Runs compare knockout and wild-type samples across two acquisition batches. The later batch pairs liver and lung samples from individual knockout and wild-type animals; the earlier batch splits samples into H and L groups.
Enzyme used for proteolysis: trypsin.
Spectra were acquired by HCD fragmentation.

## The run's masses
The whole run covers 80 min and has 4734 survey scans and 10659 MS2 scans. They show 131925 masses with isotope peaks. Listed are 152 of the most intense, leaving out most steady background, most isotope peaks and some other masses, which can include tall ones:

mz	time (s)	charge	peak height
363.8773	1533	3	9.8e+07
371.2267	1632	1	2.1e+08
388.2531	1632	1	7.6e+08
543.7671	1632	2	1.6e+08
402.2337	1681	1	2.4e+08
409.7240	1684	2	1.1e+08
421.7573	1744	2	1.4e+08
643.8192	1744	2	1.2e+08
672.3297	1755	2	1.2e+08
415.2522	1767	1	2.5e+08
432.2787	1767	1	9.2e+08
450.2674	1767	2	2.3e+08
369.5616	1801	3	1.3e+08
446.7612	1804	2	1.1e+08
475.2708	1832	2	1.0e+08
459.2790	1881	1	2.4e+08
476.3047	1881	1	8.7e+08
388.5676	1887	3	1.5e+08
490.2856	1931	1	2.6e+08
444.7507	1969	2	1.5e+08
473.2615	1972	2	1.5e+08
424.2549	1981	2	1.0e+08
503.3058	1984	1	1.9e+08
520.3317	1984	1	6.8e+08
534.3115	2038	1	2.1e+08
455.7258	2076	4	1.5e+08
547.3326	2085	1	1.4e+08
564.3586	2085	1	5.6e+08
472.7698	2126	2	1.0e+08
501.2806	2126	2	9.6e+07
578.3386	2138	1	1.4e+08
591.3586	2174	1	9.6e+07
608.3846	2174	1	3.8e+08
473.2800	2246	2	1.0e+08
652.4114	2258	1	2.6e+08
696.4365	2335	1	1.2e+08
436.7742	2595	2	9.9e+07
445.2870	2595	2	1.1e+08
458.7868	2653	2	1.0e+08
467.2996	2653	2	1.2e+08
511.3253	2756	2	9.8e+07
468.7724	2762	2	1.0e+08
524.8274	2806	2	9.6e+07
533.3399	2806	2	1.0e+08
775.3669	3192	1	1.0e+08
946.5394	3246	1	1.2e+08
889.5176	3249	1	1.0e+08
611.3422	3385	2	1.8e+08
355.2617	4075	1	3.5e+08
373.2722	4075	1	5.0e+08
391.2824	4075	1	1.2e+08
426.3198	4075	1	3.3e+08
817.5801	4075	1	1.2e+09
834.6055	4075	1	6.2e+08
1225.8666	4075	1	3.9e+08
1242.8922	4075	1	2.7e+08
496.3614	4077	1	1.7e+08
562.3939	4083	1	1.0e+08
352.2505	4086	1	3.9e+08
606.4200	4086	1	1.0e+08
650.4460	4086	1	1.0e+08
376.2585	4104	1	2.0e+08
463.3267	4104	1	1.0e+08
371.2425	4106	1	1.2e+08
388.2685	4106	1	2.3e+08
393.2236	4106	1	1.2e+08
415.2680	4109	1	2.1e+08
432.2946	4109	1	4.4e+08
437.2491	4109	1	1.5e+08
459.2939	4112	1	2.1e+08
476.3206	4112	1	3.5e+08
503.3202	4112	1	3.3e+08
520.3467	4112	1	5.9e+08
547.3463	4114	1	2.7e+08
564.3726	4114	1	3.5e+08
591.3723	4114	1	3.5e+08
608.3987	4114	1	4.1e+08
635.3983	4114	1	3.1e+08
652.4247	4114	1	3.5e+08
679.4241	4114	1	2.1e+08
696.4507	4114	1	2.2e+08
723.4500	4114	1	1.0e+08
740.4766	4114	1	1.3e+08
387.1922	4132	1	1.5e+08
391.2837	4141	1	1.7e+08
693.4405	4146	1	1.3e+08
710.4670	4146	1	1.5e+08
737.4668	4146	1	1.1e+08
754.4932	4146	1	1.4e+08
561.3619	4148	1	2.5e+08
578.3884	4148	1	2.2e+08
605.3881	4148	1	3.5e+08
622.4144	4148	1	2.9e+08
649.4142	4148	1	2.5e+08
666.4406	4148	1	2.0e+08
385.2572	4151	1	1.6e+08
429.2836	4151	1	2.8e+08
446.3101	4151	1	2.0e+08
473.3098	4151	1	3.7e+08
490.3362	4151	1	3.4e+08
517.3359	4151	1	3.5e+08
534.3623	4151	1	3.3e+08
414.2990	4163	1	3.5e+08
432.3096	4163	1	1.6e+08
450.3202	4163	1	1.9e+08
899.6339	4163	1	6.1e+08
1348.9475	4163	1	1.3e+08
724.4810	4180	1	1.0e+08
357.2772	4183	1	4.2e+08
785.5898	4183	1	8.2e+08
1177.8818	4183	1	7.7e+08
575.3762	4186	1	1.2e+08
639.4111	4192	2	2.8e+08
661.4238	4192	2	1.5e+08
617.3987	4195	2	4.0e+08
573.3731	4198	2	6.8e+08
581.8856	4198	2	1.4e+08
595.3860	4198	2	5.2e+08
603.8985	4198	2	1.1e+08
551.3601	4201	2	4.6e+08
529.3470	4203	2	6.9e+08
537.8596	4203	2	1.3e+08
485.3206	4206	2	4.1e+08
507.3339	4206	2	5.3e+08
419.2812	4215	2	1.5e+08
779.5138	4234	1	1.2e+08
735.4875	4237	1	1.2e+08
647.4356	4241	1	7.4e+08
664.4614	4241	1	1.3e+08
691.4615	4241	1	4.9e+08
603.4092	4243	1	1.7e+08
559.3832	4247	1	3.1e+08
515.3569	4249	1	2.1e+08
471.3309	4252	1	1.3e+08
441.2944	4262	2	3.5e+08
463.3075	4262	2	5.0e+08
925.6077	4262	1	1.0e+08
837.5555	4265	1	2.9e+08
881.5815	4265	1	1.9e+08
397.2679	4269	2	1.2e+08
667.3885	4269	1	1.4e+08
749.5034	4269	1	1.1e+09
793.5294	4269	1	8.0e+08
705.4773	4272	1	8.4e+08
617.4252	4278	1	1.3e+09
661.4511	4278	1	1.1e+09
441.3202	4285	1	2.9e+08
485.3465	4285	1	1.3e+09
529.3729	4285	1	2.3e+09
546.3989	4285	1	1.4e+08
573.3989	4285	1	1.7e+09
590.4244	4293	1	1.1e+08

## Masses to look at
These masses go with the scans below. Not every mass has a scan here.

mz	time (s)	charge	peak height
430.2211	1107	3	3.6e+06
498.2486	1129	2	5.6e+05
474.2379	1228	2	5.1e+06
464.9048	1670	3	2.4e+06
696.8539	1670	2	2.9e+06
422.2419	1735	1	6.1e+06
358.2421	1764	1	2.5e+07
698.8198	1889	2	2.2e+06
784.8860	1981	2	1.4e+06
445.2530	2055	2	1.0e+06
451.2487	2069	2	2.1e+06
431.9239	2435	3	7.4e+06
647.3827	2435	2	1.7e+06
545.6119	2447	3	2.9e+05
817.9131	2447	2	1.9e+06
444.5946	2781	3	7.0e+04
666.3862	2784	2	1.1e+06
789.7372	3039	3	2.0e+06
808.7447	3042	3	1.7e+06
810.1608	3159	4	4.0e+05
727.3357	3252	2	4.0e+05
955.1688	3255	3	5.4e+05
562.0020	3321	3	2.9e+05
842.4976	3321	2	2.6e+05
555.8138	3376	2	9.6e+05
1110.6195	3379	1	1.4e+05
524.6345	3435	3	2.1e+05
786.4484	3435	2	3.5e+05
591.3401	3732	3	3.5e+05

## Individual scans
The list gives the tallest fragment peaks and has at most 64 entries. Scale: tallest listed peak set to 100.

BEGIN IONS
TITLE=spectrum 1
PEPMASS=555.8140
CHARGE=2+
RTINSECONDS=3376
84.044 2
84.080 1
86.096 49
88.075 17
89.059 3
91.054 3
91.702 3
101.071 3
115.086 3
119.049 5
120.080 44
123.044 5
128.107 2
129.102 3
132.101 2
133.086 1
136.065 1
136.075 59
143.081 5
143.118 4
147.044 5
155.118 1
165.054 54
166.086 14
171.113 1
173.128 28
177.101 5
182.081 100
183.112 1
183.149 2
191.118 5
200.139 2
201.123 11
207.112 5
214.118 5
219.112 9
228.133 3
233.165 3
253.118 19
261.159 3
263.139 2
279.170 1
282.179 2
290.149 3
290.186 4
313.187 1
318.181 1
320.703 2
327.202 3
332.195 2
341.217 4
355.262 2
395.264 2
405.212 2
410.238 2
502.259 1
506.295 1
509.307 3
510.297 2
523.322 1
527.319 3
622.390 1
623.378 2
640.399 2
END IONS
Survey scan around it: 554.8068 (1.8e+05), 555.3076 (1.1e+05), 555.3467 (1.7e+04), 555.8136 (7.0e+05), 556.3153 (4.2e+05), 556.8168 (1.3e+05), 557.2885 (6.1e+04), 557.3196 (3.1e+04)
Fragment annotation:
182.081,y1
253.118,y2
201.123,b2
527.319,b5
640.399,b6
183.112,b2-H2O
282.179,b3-H2O
509.307,b5-H2O
622.390,b6-H2O
623.378,b6-NH3
173.128,a2
115.086,internal AA-CO
143.081,internal AA
191.118,internal FA-CO
200.139,internal NL-CO
214.118,internal VN
219.112,internal FA
228.133,internal NL
233.165,internal LF-CO
261.159,internal LF
290.149,internal FAA
313.187,internal VVN
327.202,internal VNL
332.195,internal LFA
341.217,internal NLL
86.096,L/I immonium
120.080,F immonium
136.075,Y immonium
Peptide call: TVVNLLFAAY
Est. probability: 0.98

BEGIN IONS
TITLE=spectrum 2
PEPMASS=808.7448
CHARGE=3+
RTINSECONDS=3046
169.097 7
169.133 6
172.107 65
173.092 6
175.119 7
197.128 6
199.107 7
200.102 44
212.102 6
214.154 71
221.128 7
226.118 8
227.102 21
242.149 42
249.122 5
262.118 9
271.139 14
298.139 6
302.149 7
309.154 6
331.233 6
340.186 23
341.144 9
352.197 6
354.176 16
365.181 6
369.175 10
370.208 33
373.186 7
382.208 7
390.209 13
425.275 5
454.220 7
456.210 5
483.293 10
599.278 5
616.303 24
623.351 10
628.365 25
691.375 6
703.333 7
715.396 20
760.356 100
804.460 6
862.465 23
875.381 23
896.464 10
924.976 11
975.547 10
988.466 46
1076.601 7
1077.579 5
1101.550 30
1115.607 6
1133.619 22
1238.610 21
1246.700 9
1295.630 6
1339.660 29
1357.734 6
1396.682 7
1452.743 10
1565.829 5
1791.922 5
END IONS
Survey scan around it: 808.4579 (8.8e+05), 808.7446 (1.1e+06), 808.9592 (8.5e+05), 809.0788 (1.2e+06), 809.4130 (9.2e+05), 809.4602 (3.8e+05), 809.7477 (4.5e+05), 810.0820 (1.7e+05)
Fragment annotation:
175.119,y1
390.209,y3
616.303,y5
703.333,y6
760.356,y7
875.381,y8
988.466,y9
1101.550,y10
1238.610,y11
1339.660,y12
1452.743,y13
1565.829,y14
1791.922,y16
896.464,y16²⁺
200.102,b2
271.139,b3
373.186,y3-NH3
599.278,y5-NH3
354.176,b4-H2O
172.107,a2
173.092,internal AT
199.107,internal PE-CO
212.102,internal NP
221.128,internal TF-CO
227.102,internal PE
249.122,internal TF
262.118,internal FN
340.186,internal PEL
341.144,internal NPE
352.197,internal ITH
691.375,internal PELITH
Peptide call: [+57.0215]-AAATFNPELITHILDGSPENTR
Est. probability: 0.70

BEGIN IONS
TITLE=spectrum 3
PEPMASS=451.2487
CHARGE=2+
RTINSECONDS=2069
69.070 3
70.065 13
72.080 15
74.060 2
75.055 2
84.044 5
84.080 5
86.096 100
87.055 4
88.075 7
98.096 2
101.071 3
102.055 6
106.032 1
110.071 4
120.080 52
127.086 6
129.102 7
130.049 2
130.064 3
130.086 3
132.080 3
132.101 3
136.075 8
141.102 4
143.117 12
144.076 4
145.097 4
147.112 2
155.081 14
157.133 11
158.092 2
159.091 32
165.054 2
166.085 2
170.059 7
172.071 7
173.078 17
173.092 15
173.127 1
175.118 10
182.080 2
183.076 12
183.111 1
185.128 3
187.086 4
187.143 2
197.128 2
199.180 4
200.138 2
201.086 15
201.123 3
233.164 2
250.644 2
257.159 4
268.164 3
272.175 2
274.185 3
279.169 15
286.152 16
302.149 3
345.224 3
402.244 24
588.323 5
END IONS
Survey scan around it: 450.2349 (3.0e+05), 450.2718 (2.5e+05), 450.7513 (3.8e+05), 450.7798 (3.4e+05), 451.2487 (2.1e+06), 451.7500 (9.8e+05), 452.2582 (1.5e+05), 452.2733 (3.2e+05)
Fragment annotation:
175.118,y1
274.185,y2
345.224,y3
402.244,y4
588.323,y5
201.086,b2
158.092,y1-NH3
257.159,y2-NH3
286.152,y5-NH3²⁺
183.076,b2-H2O
102.055,a1
173.092,a2
157.133,internal AI-CO
185.128,internal AI
72.080,V immonium
84.044,E-H2O immonium
86.096,L/I immonium
159.091,W immonium
Peptide call: EAIWGAVR
Est. probability: 0.99

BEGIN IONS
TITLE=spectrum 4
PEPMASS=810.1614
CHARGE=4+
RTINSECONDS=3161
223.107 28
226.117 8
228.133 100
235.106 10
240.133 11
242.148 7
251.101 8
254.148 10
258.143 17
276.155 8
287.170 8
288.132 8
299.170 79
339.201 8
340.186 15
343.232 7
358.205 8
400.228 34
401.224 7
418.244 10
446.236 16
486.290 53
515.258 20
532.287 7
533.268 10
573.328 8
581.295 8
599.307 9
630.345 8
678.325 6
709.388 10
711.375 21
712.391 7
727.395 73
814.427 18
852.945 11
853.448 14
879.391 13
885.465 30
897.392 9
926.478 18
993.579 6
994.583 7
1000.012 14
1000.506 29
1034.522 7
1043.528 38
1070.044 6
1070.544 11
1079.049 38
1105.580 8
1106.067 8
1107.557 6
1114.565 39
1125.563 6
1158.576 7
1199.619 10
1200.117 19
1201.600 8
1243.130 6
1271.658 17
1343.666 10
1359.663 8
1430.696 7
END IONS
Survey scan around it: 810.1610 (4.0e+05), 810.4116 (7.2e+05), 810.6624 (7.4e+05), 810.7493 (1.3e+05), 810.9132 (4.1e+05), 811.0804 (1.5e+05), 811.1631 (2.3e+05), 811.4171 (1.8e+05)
Fragment annotation: no ion series assigned
Peptide call: no confident match

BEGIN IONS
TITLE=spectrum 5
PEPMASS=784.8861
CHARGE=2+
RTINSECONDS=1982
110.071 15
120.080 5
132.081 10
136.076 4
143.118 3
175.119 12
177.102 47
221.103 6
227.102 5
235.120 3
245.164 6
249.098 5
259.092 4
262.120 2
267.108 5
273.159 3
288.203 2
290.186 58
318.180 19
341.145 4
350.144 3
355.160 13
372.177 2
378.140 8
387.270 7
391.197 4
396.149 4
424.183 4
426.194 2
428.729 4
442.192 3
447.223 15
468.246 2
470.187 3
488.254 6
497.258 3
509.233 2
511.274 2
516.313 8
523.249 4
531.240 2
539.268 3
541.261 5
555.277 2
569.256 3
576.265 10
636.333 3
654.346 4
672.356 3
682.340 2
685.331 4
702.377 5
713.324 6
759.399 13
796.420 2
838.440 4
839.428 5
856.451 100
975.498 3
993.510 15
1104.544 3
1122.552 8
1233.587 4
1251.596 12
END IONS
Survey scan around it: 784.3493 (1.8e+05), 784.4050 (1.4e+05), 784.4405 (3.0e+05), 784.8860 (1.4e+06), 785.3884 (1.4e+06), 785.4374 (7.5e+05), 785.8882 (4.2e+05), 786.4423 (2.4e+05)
Fragment annotation:
175.119,y1
288.203,y2
387.270,y3
516.313,y4
702.377,y6
759.399,y7
856.451,y8
428.729,y8²⁺
993.510,y9
497.258,y9²⁺
1122.552,y10
1251.596,y11
318.180,b2
447.223,b3
576.265,b4
713.324,b5
838.440,y8-H2O
839.428,y8-NH3
975.498,y9-H2O
488.254,y9-H2O²⁺
1104.544,y10-H2O
1233.587,y11-H2O
177.102,a1
290.186,a2
685.331,a5
235.120,internal HP
249.098,internal EH-H2O
259.092,internal EE
267.108,internal EH
341.145,internal PGGE
372.177,internal LEE
378.140,internal EEH-H2O
396.149,internal EEH
470.187,internal PGGEE
509.233,internal LEEH
569.256,internal PGGEEV
110.071,H immonium
120.080,F immonium
Peptide call: [+57.0215]-FLEEHPGGEEVLR
Est. probability: 0.75

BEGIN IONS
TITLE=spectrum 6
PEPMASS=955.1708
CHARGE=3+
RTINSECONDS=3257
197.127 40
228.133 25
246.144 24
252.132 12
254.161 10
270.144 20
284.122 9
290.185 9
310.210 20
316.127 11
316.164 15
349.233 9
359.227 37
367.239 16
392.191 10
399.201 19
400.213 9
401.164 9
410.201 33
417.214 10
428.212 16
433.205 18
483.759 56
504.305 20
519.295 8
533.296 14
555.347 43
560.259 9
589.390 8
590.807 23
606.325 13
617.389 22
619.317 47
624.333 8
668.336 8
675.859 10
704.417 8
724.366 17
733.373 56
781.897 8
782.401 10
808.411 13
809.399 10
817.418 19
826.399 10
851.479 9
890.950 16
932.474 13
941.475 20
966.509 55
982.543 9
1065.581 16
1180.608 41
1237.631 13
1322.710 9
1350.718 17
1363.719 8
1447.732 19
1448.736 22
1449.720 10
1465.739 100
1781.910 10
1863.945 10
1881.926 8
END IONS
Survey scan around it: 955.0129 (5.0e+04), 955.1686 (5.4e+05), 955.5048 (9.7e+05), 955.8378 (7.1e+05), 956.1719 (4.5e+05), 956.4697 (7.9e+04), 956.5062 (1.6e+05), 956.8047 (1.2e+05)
Fragment annotation:
246.144,y3
359.227,y4
555.347,y6
982.543,y11
254.161,b2
367.239,b3
504.305,b4
617.389,b5
704.417,b6
851.479,b7
966.509,b8
483.759,b8²⁺
1065.581,b9
533.296,b9²⁺
1180.608,b10
590.807,b10²⁺
1237.631,b11
619.317,b11²⁺
1350.718,b12
675.859,b12²⁺
1465.739,b13
733.373,b13²⁺
781.897,b14²⁺
817.418,b15²⁺
890.950,b16²⁺
1881.926,b17
941.475,b17²⁺
228.133,y3-H2O
349.233,b3-H2O
1447.732,b13-H2O
724.366,b13-H2O²⁺
808.411,b15-H2O²⁺
1863.945,b17-H2O
932.474,b17-H2O²⁺
589.390,a5
1322.710,a12
197.127,internal PV
252.132,internal TPA-H2O
270.144,internal TPA
284.122,internal DPA
310.210,internal PVL
316.164,internal PAF
401.164,internal DGLD
417.214,internal PAFT
428.212,internal PATGT
782.401,b14²⁺+i
1448.736,b13-H2O+i
Peptide call: RPIHLSFDVDGLDPAFTPATGTPVLGGL
Est. probability: 0.99

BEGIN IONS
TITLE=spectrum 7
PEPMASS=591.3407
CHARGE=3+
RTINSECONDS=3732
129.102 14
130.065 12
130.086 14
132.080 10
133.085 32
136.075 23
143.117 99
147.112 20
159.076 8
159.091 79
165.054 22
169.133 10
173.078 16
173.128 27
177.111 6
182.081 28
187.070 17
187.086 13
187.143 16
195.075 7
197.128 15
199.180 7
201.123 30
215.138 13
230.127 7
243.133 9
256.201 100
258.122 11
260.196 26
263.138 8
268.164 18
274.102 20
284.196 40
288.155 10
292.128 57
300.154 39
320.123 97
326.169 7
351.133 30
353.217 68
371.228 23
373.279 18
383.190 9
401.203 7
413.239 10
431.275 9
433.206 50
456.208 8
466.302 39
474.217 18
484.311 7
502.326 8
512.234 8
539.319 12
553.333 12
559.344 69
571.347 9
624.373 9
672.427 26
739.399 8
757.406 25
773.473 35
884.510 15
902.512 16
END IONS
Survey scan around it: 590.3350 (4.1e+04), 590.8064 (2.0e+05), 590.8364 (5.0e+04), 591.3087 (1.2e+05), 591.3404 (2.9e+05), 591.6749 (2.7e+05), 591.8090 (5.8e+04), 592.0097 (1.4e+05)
Fragment annotation:
147.112,y1
260.196,y2
373.279,y3
187.143,y3²⁺
502.326,y4
559.344,y5
672.427,y6
773.473,y7
902.512,y8
284.196,b2
371.228,b3
484.311,b4
571.347,b5
757.406,b7
129.102,y1-H2O
130.086,y1-NH3
884.510,y8-H2O
353.217,b3-H2O
466.302,b4-H2O
553.333,b5-H2O
624.373,b6-H2O
739.399,b7-H2O
143.117,a1
256.201,a2
159.076,internal SA
173.128,internal LS-CO
187.070,internal AD
197.128,internal TI-H2O
201.123,internal LS
215.138,internal TI
243.133,internal IE
274.102,internal SAD
288.155,internal SIS
300.154,internal ADI
401.203,internal ETIG
413.239,internal IGEI
Peptide call: [+57.0215]-ILSISADIETIGEILK
Est. probability: 0.70

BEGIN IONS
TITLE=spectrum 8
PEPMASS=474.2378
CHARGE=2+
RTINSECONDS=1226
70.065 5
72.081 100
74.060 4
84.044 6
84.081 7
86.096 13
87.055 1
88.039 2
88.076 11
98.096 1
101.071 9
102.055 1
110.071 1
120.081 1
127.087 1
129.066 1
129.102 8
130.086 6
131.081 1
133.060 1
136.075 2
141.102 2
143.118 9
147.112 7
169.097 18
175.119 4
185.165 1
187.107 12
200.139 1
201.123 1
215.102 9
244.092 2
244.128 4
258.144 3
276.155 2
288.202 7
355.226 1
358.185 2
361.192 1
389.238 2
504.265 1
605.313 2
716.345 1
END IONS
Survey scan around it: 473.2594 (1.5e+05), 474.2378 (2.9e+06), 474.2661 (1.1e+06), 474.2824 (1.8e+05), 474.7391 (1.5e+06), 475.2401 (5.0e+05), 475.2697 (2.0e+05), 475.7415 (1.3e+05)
Fragment annotation:
147.112,y1
276.155,y2
389.238,y3
504.265,y4
605.313,y5
215.102,b2
129.102,y1-H2O
130.086,y1-NH3
258.144,y2-H2O
716.345,y6-NH3
358.185,y6-H2O²⁺
187.107,a2
244.092,internal DQ
72.081,V immonium
74.060,T immonium
84.044,E-H2O immonium
84.081,K-NH3 immonium
86.096,L/I immonium
88.039,D immonium
101.071,Q immonium
102.055,E immonium
Peptide call: VDQTDLEK
Est. probability: 0.99

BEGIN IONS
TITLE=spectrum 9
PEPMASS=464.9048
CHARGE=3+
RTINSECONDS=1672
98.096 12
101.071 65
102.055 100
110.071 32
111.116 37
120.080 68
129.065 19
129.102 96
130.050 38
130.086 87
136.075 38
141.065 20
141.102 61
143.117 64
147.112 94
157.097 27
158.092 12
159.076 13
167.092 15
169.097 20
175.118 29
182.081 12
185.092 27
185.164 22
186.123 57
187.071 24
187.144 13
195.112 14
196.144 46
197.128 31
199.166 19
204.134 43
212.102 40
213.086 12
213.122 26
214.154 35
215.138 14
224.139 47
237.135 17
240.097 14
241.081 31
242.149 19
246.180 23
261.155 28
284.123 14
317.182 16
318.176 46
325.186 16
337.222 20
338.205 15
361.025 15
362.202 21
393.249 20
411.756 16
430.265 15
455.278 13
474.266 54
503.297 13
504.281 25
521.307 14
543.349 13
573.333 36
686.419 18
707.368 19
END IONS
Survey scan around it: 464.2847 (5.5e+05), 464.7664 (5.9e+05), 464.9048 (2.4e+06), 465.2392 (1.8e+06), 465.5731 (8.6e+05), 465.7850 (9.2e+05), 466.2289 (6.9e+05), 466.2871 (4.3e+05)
Fragment annotation:
147.112,y1
246.180,y2
393.249,y3
197.128,y3²⁺
521.307,y4
261.155,y4²⁺
707.368,y6
186.123,b1
129.102,y1-H2O
130.086,y1-NH3
503.297,y4-H2O
504.281,y4-NH3
141.102,b2-H2O²⁺
101.071,Q immonium
102.055,E immonium
120.080,F immonium
Peptide call: [+57.0215]-KLEEEGEQFVK
Est. probability: 0.85

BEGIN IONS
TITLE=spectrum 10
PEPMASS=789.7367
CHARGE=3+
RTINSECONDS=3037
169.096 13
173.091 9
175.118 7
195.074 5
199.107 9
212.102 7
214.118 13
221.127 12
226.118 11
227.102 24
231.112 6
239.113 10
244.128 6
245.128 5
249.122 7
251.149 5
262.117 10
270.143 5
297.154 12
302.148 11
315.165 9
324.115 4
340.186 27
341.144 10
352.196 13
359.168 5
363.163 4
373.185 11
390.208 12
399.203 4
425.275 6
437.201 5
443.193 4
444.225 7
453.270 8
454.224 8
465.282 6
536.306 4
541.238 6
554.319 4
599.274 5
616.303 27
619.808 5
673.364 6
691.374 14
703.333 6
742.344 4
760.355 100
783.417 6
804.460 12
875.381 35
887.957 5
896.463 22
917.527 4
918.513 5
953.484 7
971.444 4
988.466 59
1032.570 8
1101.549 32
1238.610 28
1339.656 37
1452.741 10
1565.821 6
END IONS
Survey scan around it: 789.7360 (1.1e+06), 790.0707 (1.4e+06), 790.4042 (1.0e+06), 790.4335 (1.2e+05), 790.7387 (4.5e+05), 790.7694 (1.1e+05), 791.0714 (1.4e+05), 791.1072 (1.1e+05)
Fragment annotation:
175.118,y1
390.208,y3
616.303,y5
703.333,y6
760.355,y7
875.381,y8
988.466,y9
1101.549,y10
1238.610,y11
619.808,y11²⁺
1339.656,y12
1452.741,y13
1565.821,y14
783.417,y14²⁺
896.463,y16²⁺
953.484,y17²⁺
214.118,b3
315.165,b4
373.185,y3-NH3
599.274,y5-NH3
742.344,y7-H2O
971.444,y9-NH3
887.957,y16-NH3²⁺
297.154,b4-H2O
444.225,b5-H2O
173.091,internal AT
199.107,internal PE-CO
212.102,internal NP
221.127,internal TF-CO
226.118,internal AAT-H2O
227.102,internal PE
231.112,internal TF-H2O
239.113,internal TH
244.128,internal AAT
249.122,internal TF
251.149,internal HI
262.117,internal FN
340.186,internal PEL
341.144,internal NPE
352.196,internal ITH
359.168,internal FNP
363.163,internal TFN
453.270,internal PELI
465.282,internal LITH
554.319,internal PELIT
691.374,internal PELITH
Peptide call: AAATFNPELITHILDGSPENTR
Est. probability: 0.99

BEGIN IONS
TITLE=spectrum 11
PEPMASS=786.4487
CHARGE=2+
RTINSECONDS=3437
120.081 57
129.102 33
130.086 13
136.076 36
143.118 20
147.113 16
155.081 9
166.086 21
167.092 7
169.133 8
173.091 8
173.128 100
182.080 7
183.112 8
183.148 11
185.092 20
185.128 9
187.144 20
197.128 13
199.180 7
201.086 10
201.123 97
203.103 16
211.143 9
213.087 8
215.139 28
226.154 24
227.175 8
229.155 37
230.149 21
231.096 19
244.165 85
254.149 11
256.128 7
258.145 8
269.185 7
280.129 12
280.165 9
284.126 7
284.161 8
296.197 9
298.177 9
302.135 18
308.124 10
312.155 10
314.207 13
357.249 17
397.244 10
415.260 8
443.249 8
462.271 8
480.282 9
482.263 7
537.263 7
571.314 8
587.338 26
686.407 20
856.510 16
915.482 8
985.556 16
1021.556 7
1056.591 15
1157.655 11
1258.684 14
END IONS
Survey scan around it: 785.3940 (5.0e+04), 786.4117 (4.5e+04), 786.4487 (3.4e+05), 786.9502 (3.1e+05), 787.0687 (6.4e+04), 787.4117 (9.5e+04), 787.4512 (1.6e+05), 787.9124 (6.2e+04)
Fragment annotation:
147.113,y1
244.165,y2
357.249,y3
686.407,y6
856.510,y8
1056.591,y10
1258.684,y12
201.123,b2
314.207,b3
587.338,b6
985.556,b10
129.102,y1-H2O
130.086,y1-NH3
226.154,y2-H2O
183.112,b2-H2O
296.197,b3-H2O
397.244,b4-H2O
173.128,a2
155.081,internal TA-H2O
173.091,internal TA
183.148,internal IP-CO
185.092,internal TT-H2O
187.144,internal LT-CO
197.128,internal LT-H2O
199.180,internal LL-CO
201.086,internal AE
203.103,internal TT
211.143,internal IP
213.087,internal TE-H2O
215.139,internal LT
227.175,internal LL
231.096,internal TE
284.126,internal TAE-H2O
302.135,internal TAE
443.249,internal VTEI
Peptide call: SLLTTAEAVVTEIPK
Est. probability: 0.99

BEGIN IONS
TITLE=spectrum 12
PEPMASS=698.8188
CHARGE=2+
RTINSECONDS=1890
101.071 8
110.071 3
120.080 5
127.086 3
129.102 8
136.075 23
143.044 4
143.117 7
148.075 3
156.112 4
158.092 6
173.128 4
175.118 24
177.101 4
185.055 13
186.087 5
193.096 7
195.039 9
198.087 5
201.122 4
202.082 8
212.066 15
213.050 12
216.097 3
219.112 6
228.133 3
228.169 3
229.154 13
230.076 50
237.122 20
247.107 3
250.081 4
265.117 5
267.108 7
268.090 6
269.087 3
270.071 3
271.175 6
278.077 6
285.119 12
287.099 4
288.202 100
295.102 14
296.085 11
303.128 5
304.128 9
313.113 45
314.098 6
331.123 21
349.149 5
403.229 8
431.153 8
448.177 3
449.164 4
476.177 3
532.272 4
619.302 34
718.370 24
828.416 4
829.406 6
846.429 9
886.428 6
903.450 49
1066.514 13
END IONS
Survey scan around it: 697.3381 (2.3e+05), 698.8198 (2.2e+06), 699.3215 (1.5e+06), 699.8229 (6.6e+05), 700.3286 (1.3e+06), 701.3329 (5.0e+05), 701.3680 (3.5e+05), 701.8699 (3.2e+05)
Fragment annotation:
175.118,y1
288.202,y2
403.229,y3
532.272,y4
619.302,y5
718.370,y6
846.429,y7
903.450,y8
1066.514,y9
230.076,b2
331.123,b3
158.092,y1-NH3
271.175,y2-NH3
828.416,y7-H2O
829.406,y7-NH3
886.428,y8-NH3
212.066,b2-H2O
213.050,b2-NH3
313.113,b3-H2O
314.098,b3-NH3
476.177,b4-H2O
202.082,a2
303.128,a3
186.087,internal GQ
198.087,internal NT-H2O
216.097,internal NT
228.133,internal QV
237.122,internal TY-CO
247.107,internal TY-H2O
265.117,internal TY
349.149,internal YGQ
101.071,Q immonium
136.075,Y immonium
Peptide call: DNTYGQVSEDLR
Est. probability: 0.99

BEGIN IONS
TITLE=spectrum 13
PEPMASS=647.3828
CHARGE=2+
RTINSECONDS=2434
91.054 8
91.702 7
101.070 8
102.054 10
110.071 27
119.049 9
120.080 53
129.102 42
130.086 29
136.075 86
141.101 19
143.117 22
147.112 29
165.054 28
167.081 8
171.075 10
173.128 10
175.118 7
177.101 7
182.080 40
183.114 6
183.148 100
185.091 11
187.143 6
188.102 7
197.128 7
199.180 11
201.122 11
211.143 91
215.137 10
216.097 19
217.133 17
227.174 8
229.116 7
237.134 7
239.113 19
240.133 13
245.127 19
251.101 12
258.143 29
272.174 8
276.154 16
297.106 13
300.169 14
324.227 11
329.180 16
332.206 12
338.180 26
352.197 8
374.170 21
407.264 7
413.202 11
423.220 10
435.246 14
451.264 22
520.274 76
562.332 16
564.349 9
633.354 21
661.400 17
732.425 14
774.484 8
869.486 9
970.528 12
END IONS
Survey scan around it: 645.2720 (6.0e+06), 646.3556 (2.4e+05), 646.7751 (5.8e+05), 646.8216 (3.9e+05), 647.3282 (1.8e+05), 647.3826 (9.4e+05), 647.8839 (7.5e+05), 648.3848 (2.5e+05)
Fragment annotation:
147.112,y1
276.154,y2
423.220,y3
520.274,y4
633.354,y5
732.425,y6
869.486,y7
435.246,y7²⁺
970.528,y8
211.143,b2
324.227,b3
562.332,b5
661.400,b6
774.484,b7
129.102,y1-H2O
130.086,y1-NH3
258.143,y2-H2O
407.264,b4-H2O
183.148,a2
187.143,internal IT-CO
197.128,internal IT-H2O
199.180,internal LI-CO
215.137,internal IT
217.133,internal PF-CO
227.174,internal LI
237.134,internal HV
239.113,internal TH
245.127,internal PF
338.180,internal THV
352.197,internal ITH
374.170,internal PFE
451.264,internal ITHV
102.054,E immonium
110.071,H immonium
120.080,F immonium
Peptide call: PLITHVLPFEK
Est. probability: 0.99

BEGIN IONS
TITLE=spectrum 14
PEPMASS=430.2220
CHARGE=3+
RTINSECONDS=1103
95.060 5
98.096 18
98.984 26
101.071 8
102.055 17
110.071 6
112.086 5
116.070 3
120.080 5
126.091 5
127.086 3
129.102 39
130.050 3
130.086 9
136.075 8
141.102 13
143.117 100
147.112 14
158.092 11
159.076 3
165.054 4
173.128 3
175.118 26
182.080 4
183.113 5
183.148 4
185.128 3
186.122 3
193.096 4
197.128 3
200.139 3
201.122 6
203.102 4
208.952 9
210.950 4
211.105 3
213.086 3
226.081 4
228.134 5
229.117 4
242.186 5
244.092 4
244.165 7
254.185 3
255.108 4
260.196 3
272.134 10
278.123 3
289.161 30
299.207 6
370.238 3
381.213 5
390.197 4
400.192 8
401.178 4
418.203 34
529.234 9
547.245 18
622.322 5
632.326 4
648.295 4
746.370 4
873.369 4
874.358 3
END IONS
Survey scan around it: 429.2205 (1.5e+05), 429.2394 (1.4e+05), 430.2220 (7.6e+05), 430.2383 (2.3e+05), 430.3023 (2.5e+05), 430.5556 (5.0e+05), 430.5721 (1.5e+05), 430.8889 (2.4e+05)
Fragment annotation:
175.118,y1
289.161,y2
418.203,y3
547.245,y4
648.295,y5
299.207,b2
158.092,y1-NH3
272.134,y2-NH3
400.192,y3-H2O
401.178,y3-NH3
529.234,y4-H2O
873.369,y7-H2O
874.358,y7-NH3
141.102,b2-H2O²⁺
143.117,a1
201.122,internal VE-CO
211.105,internal VE-H2O
226.081,internal EN-H2O
229.117,internal VE
244.092,internal EN
102.055,E immonium
112.086,R-NH3 immonium
Peptide call: [+57.0215]-IKVENTEENR
Est. probability: 0.70

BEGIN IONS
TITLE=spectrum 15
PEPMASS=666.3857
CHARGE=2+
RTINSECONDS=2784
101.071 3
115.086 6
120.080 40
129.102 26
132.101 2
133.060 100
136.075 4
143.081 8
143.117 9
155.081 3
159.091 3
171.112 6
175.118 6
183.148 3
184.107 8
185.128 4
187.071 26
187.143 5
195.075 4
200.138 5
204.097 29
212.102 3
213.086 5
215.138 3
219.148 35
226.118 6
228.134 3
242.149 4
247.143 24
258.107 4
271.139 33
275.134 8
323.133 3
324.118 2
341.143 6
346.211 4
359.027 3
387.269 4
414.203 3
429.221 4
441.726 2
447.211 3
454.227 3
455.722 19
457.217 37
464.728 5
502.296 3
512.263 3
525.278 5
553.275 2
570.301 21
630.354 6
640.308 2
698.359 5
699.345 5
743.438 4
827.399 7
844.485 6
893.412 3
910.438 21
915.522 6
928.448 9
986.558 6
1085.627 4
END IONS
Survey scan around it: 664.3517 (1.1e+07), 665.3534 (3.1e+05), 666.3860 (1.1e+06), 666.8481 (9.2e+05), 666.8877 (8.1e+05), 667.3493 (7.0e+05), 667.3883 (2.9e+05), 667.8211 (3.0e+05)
Fragment annotation:
175.118,y1
387.269,y3
502.296,y4
630.354,y5
743.438,y6
844.485,y7
915.522,y8
986.558,y9
1085.627,y10
247.143,b2
346.211,b3
219.148,a2
242.149,internal VAA
101.071,Q immonium
120.080,F immonium
Peptide call: FVVAATLQDVIR
Est. probability: 0.98

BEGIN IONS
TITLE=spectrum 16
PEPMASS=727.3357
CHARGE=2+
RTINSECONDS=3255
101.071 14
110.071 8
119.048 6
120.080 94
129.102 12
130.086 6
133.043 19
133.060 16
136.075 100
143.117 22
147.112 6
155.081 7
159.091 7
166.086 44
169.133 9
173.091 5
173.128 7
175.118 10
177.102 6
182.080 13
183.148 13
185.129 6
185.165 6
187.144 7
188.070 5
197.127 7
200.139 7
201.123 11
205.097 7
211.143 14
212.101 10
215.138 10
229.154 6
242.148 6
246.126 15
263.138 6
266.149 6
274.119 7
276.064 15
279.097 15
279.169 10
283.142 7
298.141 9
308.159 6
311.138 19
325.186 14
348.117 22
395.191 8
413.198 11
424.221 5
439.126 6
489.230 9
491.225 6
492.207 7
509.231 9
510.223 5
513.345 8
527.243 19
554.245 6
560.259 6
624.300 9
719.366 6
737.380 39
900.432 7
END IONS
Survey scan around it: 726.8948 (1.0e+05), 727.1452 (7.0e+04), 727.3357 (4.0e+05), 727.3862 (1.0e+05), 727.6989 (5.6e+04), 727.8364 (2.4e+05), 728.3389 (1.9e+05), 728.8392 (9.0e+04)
Fragment annotation:
166.086,y1
279.169,y2
212.101,b2
325.186,b3
527.243,b5
624.300,b6
737.380,b7
308.159,b3-NH3
395.191,b4-NH3
509.231,b5-H2O
510.223,b5-NH3
719.366,b7-H2O
173.128,internal LS-CO
183.148,internal PL-CO
201.123,internal LS
211.143,internal PL
246.126,internal C[+57.0215]I-CO
274.119,internal C[+57.0215]I
276.064,internal DC[+57.0215]
279.097,internal YD
413.198,internal PLSD
439.126,internal YDC[+57.0215]
489.230,internal DPLY
120.080,F immonium
133.043,C(cam) immonium
136.075,Y immonium
Peptide call: NPLSDPLYDC[+57.0215]IF
Est. probability: 0.99

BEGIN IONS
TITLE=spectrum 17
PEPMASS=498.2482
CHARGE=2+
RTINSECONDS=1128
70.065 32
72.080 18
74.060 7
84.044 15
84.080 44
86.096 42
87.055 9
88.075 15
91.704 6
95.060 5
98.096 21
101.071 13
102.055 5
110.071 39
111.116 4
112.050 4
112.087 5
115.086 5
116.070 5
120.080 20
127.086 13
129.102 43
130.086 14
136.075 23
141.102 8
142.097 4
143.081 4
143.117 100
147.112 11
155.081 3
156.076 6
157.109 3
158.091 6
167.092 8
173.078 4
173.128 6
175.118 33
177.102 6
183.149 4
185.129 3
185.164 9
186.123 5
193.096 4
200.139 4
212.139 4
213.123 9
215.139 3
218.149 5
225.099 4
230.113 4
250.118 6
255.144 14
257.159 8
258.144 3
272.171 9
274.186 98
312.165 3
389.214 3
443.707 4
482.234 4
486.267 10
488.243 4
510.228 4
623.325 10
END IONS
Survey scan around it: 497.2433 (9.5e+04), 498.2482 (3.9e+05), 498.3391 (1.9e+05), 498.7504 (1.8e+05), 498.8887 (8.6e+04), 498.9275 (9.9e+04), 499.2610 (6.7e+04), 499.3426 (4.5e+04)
Fragment annotation:
175.118,y1
274.186,y2
389.214,y3
486.267,y4
623.325,y5
312.165,y5²⁺
258.144,b2
510.228,b4
157.109,y1-H2O
158.091,y1-NH3
257.159,y2-NH3
143.117,a1
482.234,a4
70.065,P immonium
72.080,V immonium
86.096,L/I immonium
110.071,H immonium
112.087,R-NH3 immonium
Peptide call: [+57.0215]-LSDHPDVR
Est. probability: 0.70

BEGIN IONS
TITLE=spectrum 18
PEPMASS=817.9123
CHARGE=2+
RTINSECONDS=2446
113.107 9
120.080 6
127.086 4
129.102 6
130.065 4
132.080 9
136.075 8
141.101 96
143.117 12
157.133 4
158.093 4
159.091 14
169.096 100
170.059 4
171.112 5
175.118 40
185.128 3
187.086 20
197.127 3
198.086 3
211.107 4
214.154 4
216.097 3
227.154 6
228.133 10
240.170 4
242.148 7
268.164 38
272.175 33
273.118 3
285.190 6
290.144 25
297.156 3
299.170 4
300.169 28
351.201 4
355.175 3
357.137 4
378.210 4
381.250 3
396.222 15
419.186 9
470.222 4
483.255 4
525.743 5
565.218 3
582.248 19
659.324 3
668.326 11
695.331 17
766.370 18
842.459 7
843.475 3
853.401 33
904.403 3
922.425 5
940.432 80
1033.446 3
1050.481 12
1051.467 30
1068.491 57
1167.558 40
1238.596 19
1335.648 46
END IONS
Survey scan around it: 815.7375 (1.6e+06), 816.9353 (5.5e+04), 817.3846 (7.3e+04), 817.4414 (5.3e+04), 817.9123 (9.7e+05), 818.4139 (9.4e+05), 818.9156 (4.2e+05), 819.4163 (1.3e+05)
Fragment annotation:
175.118,y1
290.144,y2
419.186,y3
582.248,y4
695.331,y5
766.370,y6
853.401,y7
940.432,y8
1068.491,y9
1167.558,y10
1238.596,y11
1335.648,y12
668.326,y12²⁺
300.169,b2
158.093,y1-NH3
273.118,y2-NH3
565.218,y4-NH3
922.425,y8-H2O
1050.481,y9-H2O
1051.467,y9-NH3
525.743,y9-H2O²⁺
659.324,y12-H2O²⁺
272.175,a2
141.101,internal PA-CO
143.117,internal AV-CO
157.133,internal AL-CO
169.096,internal PA
171.112,internal AV
185.128,internal AL
198.086,internal QS-H2O
216.097,internal QS
228.133,internal VQ
268.164,internal PAV
299.170,internal AVQ
355.175,internal WPA
396.222,internal PAVQ
483.255,internal PAVQS
136.075,Y immonium
159.091,W immonium
Peptide call: IWPAVQSSALYEDR
Est. probability: 0.99

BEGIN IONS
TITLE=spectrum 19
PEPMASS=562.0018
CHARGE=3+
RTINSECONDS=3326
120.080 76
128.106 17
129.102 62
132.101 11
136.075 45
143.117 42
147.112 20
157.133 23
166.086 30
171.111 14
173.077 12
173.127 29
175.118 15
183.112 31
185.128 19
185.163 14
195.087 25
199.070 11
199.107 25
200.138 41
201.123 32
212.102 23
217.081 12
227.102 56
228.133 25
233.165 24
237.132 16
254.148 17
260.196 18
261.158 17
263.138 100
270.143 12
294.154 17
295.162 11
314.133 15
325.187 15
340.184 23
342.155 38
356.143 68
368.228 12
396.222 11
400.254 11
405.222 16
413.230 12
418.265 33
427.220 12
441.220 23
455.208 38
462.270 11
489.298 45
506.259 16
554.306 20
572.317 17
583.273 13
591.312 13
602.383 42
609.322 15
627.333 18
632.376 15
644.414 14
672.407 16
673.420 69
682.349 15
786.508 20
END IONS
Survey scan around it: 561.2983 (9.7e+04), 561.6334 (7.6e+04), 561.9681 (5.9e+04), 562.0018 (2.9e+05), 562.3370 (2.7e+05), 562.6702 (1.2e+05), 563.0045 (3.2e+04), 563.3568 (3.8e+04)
Fragment annotation:
147.112,y1
260.196,y2
418.265,y4
489.298,y5
602.383,y6
673.420,y7
786.508,y8
201.123,b2
627.333,b6
129.102,y1-H2O
400.254,y4-H2O
183.112,b2-H2O
270.143,b3-H2O
609.322,b6-H2O
173.127,a2
314.133,internal SPE
340.184,internal PEI
427.220,internal SPEI
Peptide call: VTSPEIVTALAIAGTLK
Est. probability: 0.99

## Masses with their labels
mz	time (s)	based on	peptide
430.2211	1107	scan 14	[+57.0215]-IKVENTEENR (uncertain)
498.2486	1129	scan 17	[+57.0215]-LSDHPDVR (uncertain)
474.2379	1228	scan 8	VDQTDLEK
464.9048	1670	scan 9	[+57.0215]-KLEEEGEQFVK
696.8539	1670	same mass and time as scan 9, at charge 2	[+57.0215]-KLEEEGEQFVK
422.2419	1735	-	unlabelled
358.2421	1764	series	probably an ethoxylated polymer, one of a series with steps of C2H4O
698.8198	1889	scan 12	DNTYGQVSEDLR
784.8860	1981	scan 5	[+57.0215]-FLEEHPGGEEVLR (uncertain)
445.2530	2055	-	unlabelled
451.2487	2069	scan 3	EAIWGAVR
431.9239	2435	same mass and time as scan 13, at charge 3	PLITHVLPFEK
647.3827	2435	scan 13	PLITHVLPFEK
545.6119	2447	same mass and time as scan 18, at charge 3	IWPAVQSSALYEDR
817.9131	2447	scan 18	IWPAVQSSALYEDR
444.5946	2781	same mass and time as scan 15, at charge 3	FVVAATLQDVIR
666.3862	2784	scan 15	FVVAATLQDVIR
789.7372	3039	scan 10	AAATFNPELITHILDGSPENTR
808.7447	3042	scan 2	[+57.0215]-AAATFNPELITHILDGSPENTR (uncertain)
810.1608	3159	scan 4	unlabelled
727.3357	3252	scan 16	NPLSDPLYDC[+57.0215]IF
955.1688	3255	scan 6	RPIHLSFDVDGLDPAFTPATGTPVLGGL
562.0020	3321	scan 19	VTSPEIVTALAIAGTLK
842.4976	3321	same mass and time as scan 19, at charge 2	VTSPEIVTALAIAGTLK
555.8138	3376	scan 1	TVVNLLFAAY
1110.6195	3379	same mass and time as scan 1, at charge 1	TVVNLLFAAY
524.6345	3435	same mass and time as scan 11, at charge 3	SLLTTAEAVVTEIPK
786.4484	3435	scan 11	SLLTTAEAVVTEIPK
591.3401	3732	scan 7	[+57.0215]-ILSISADIETIGEILK (uncertain)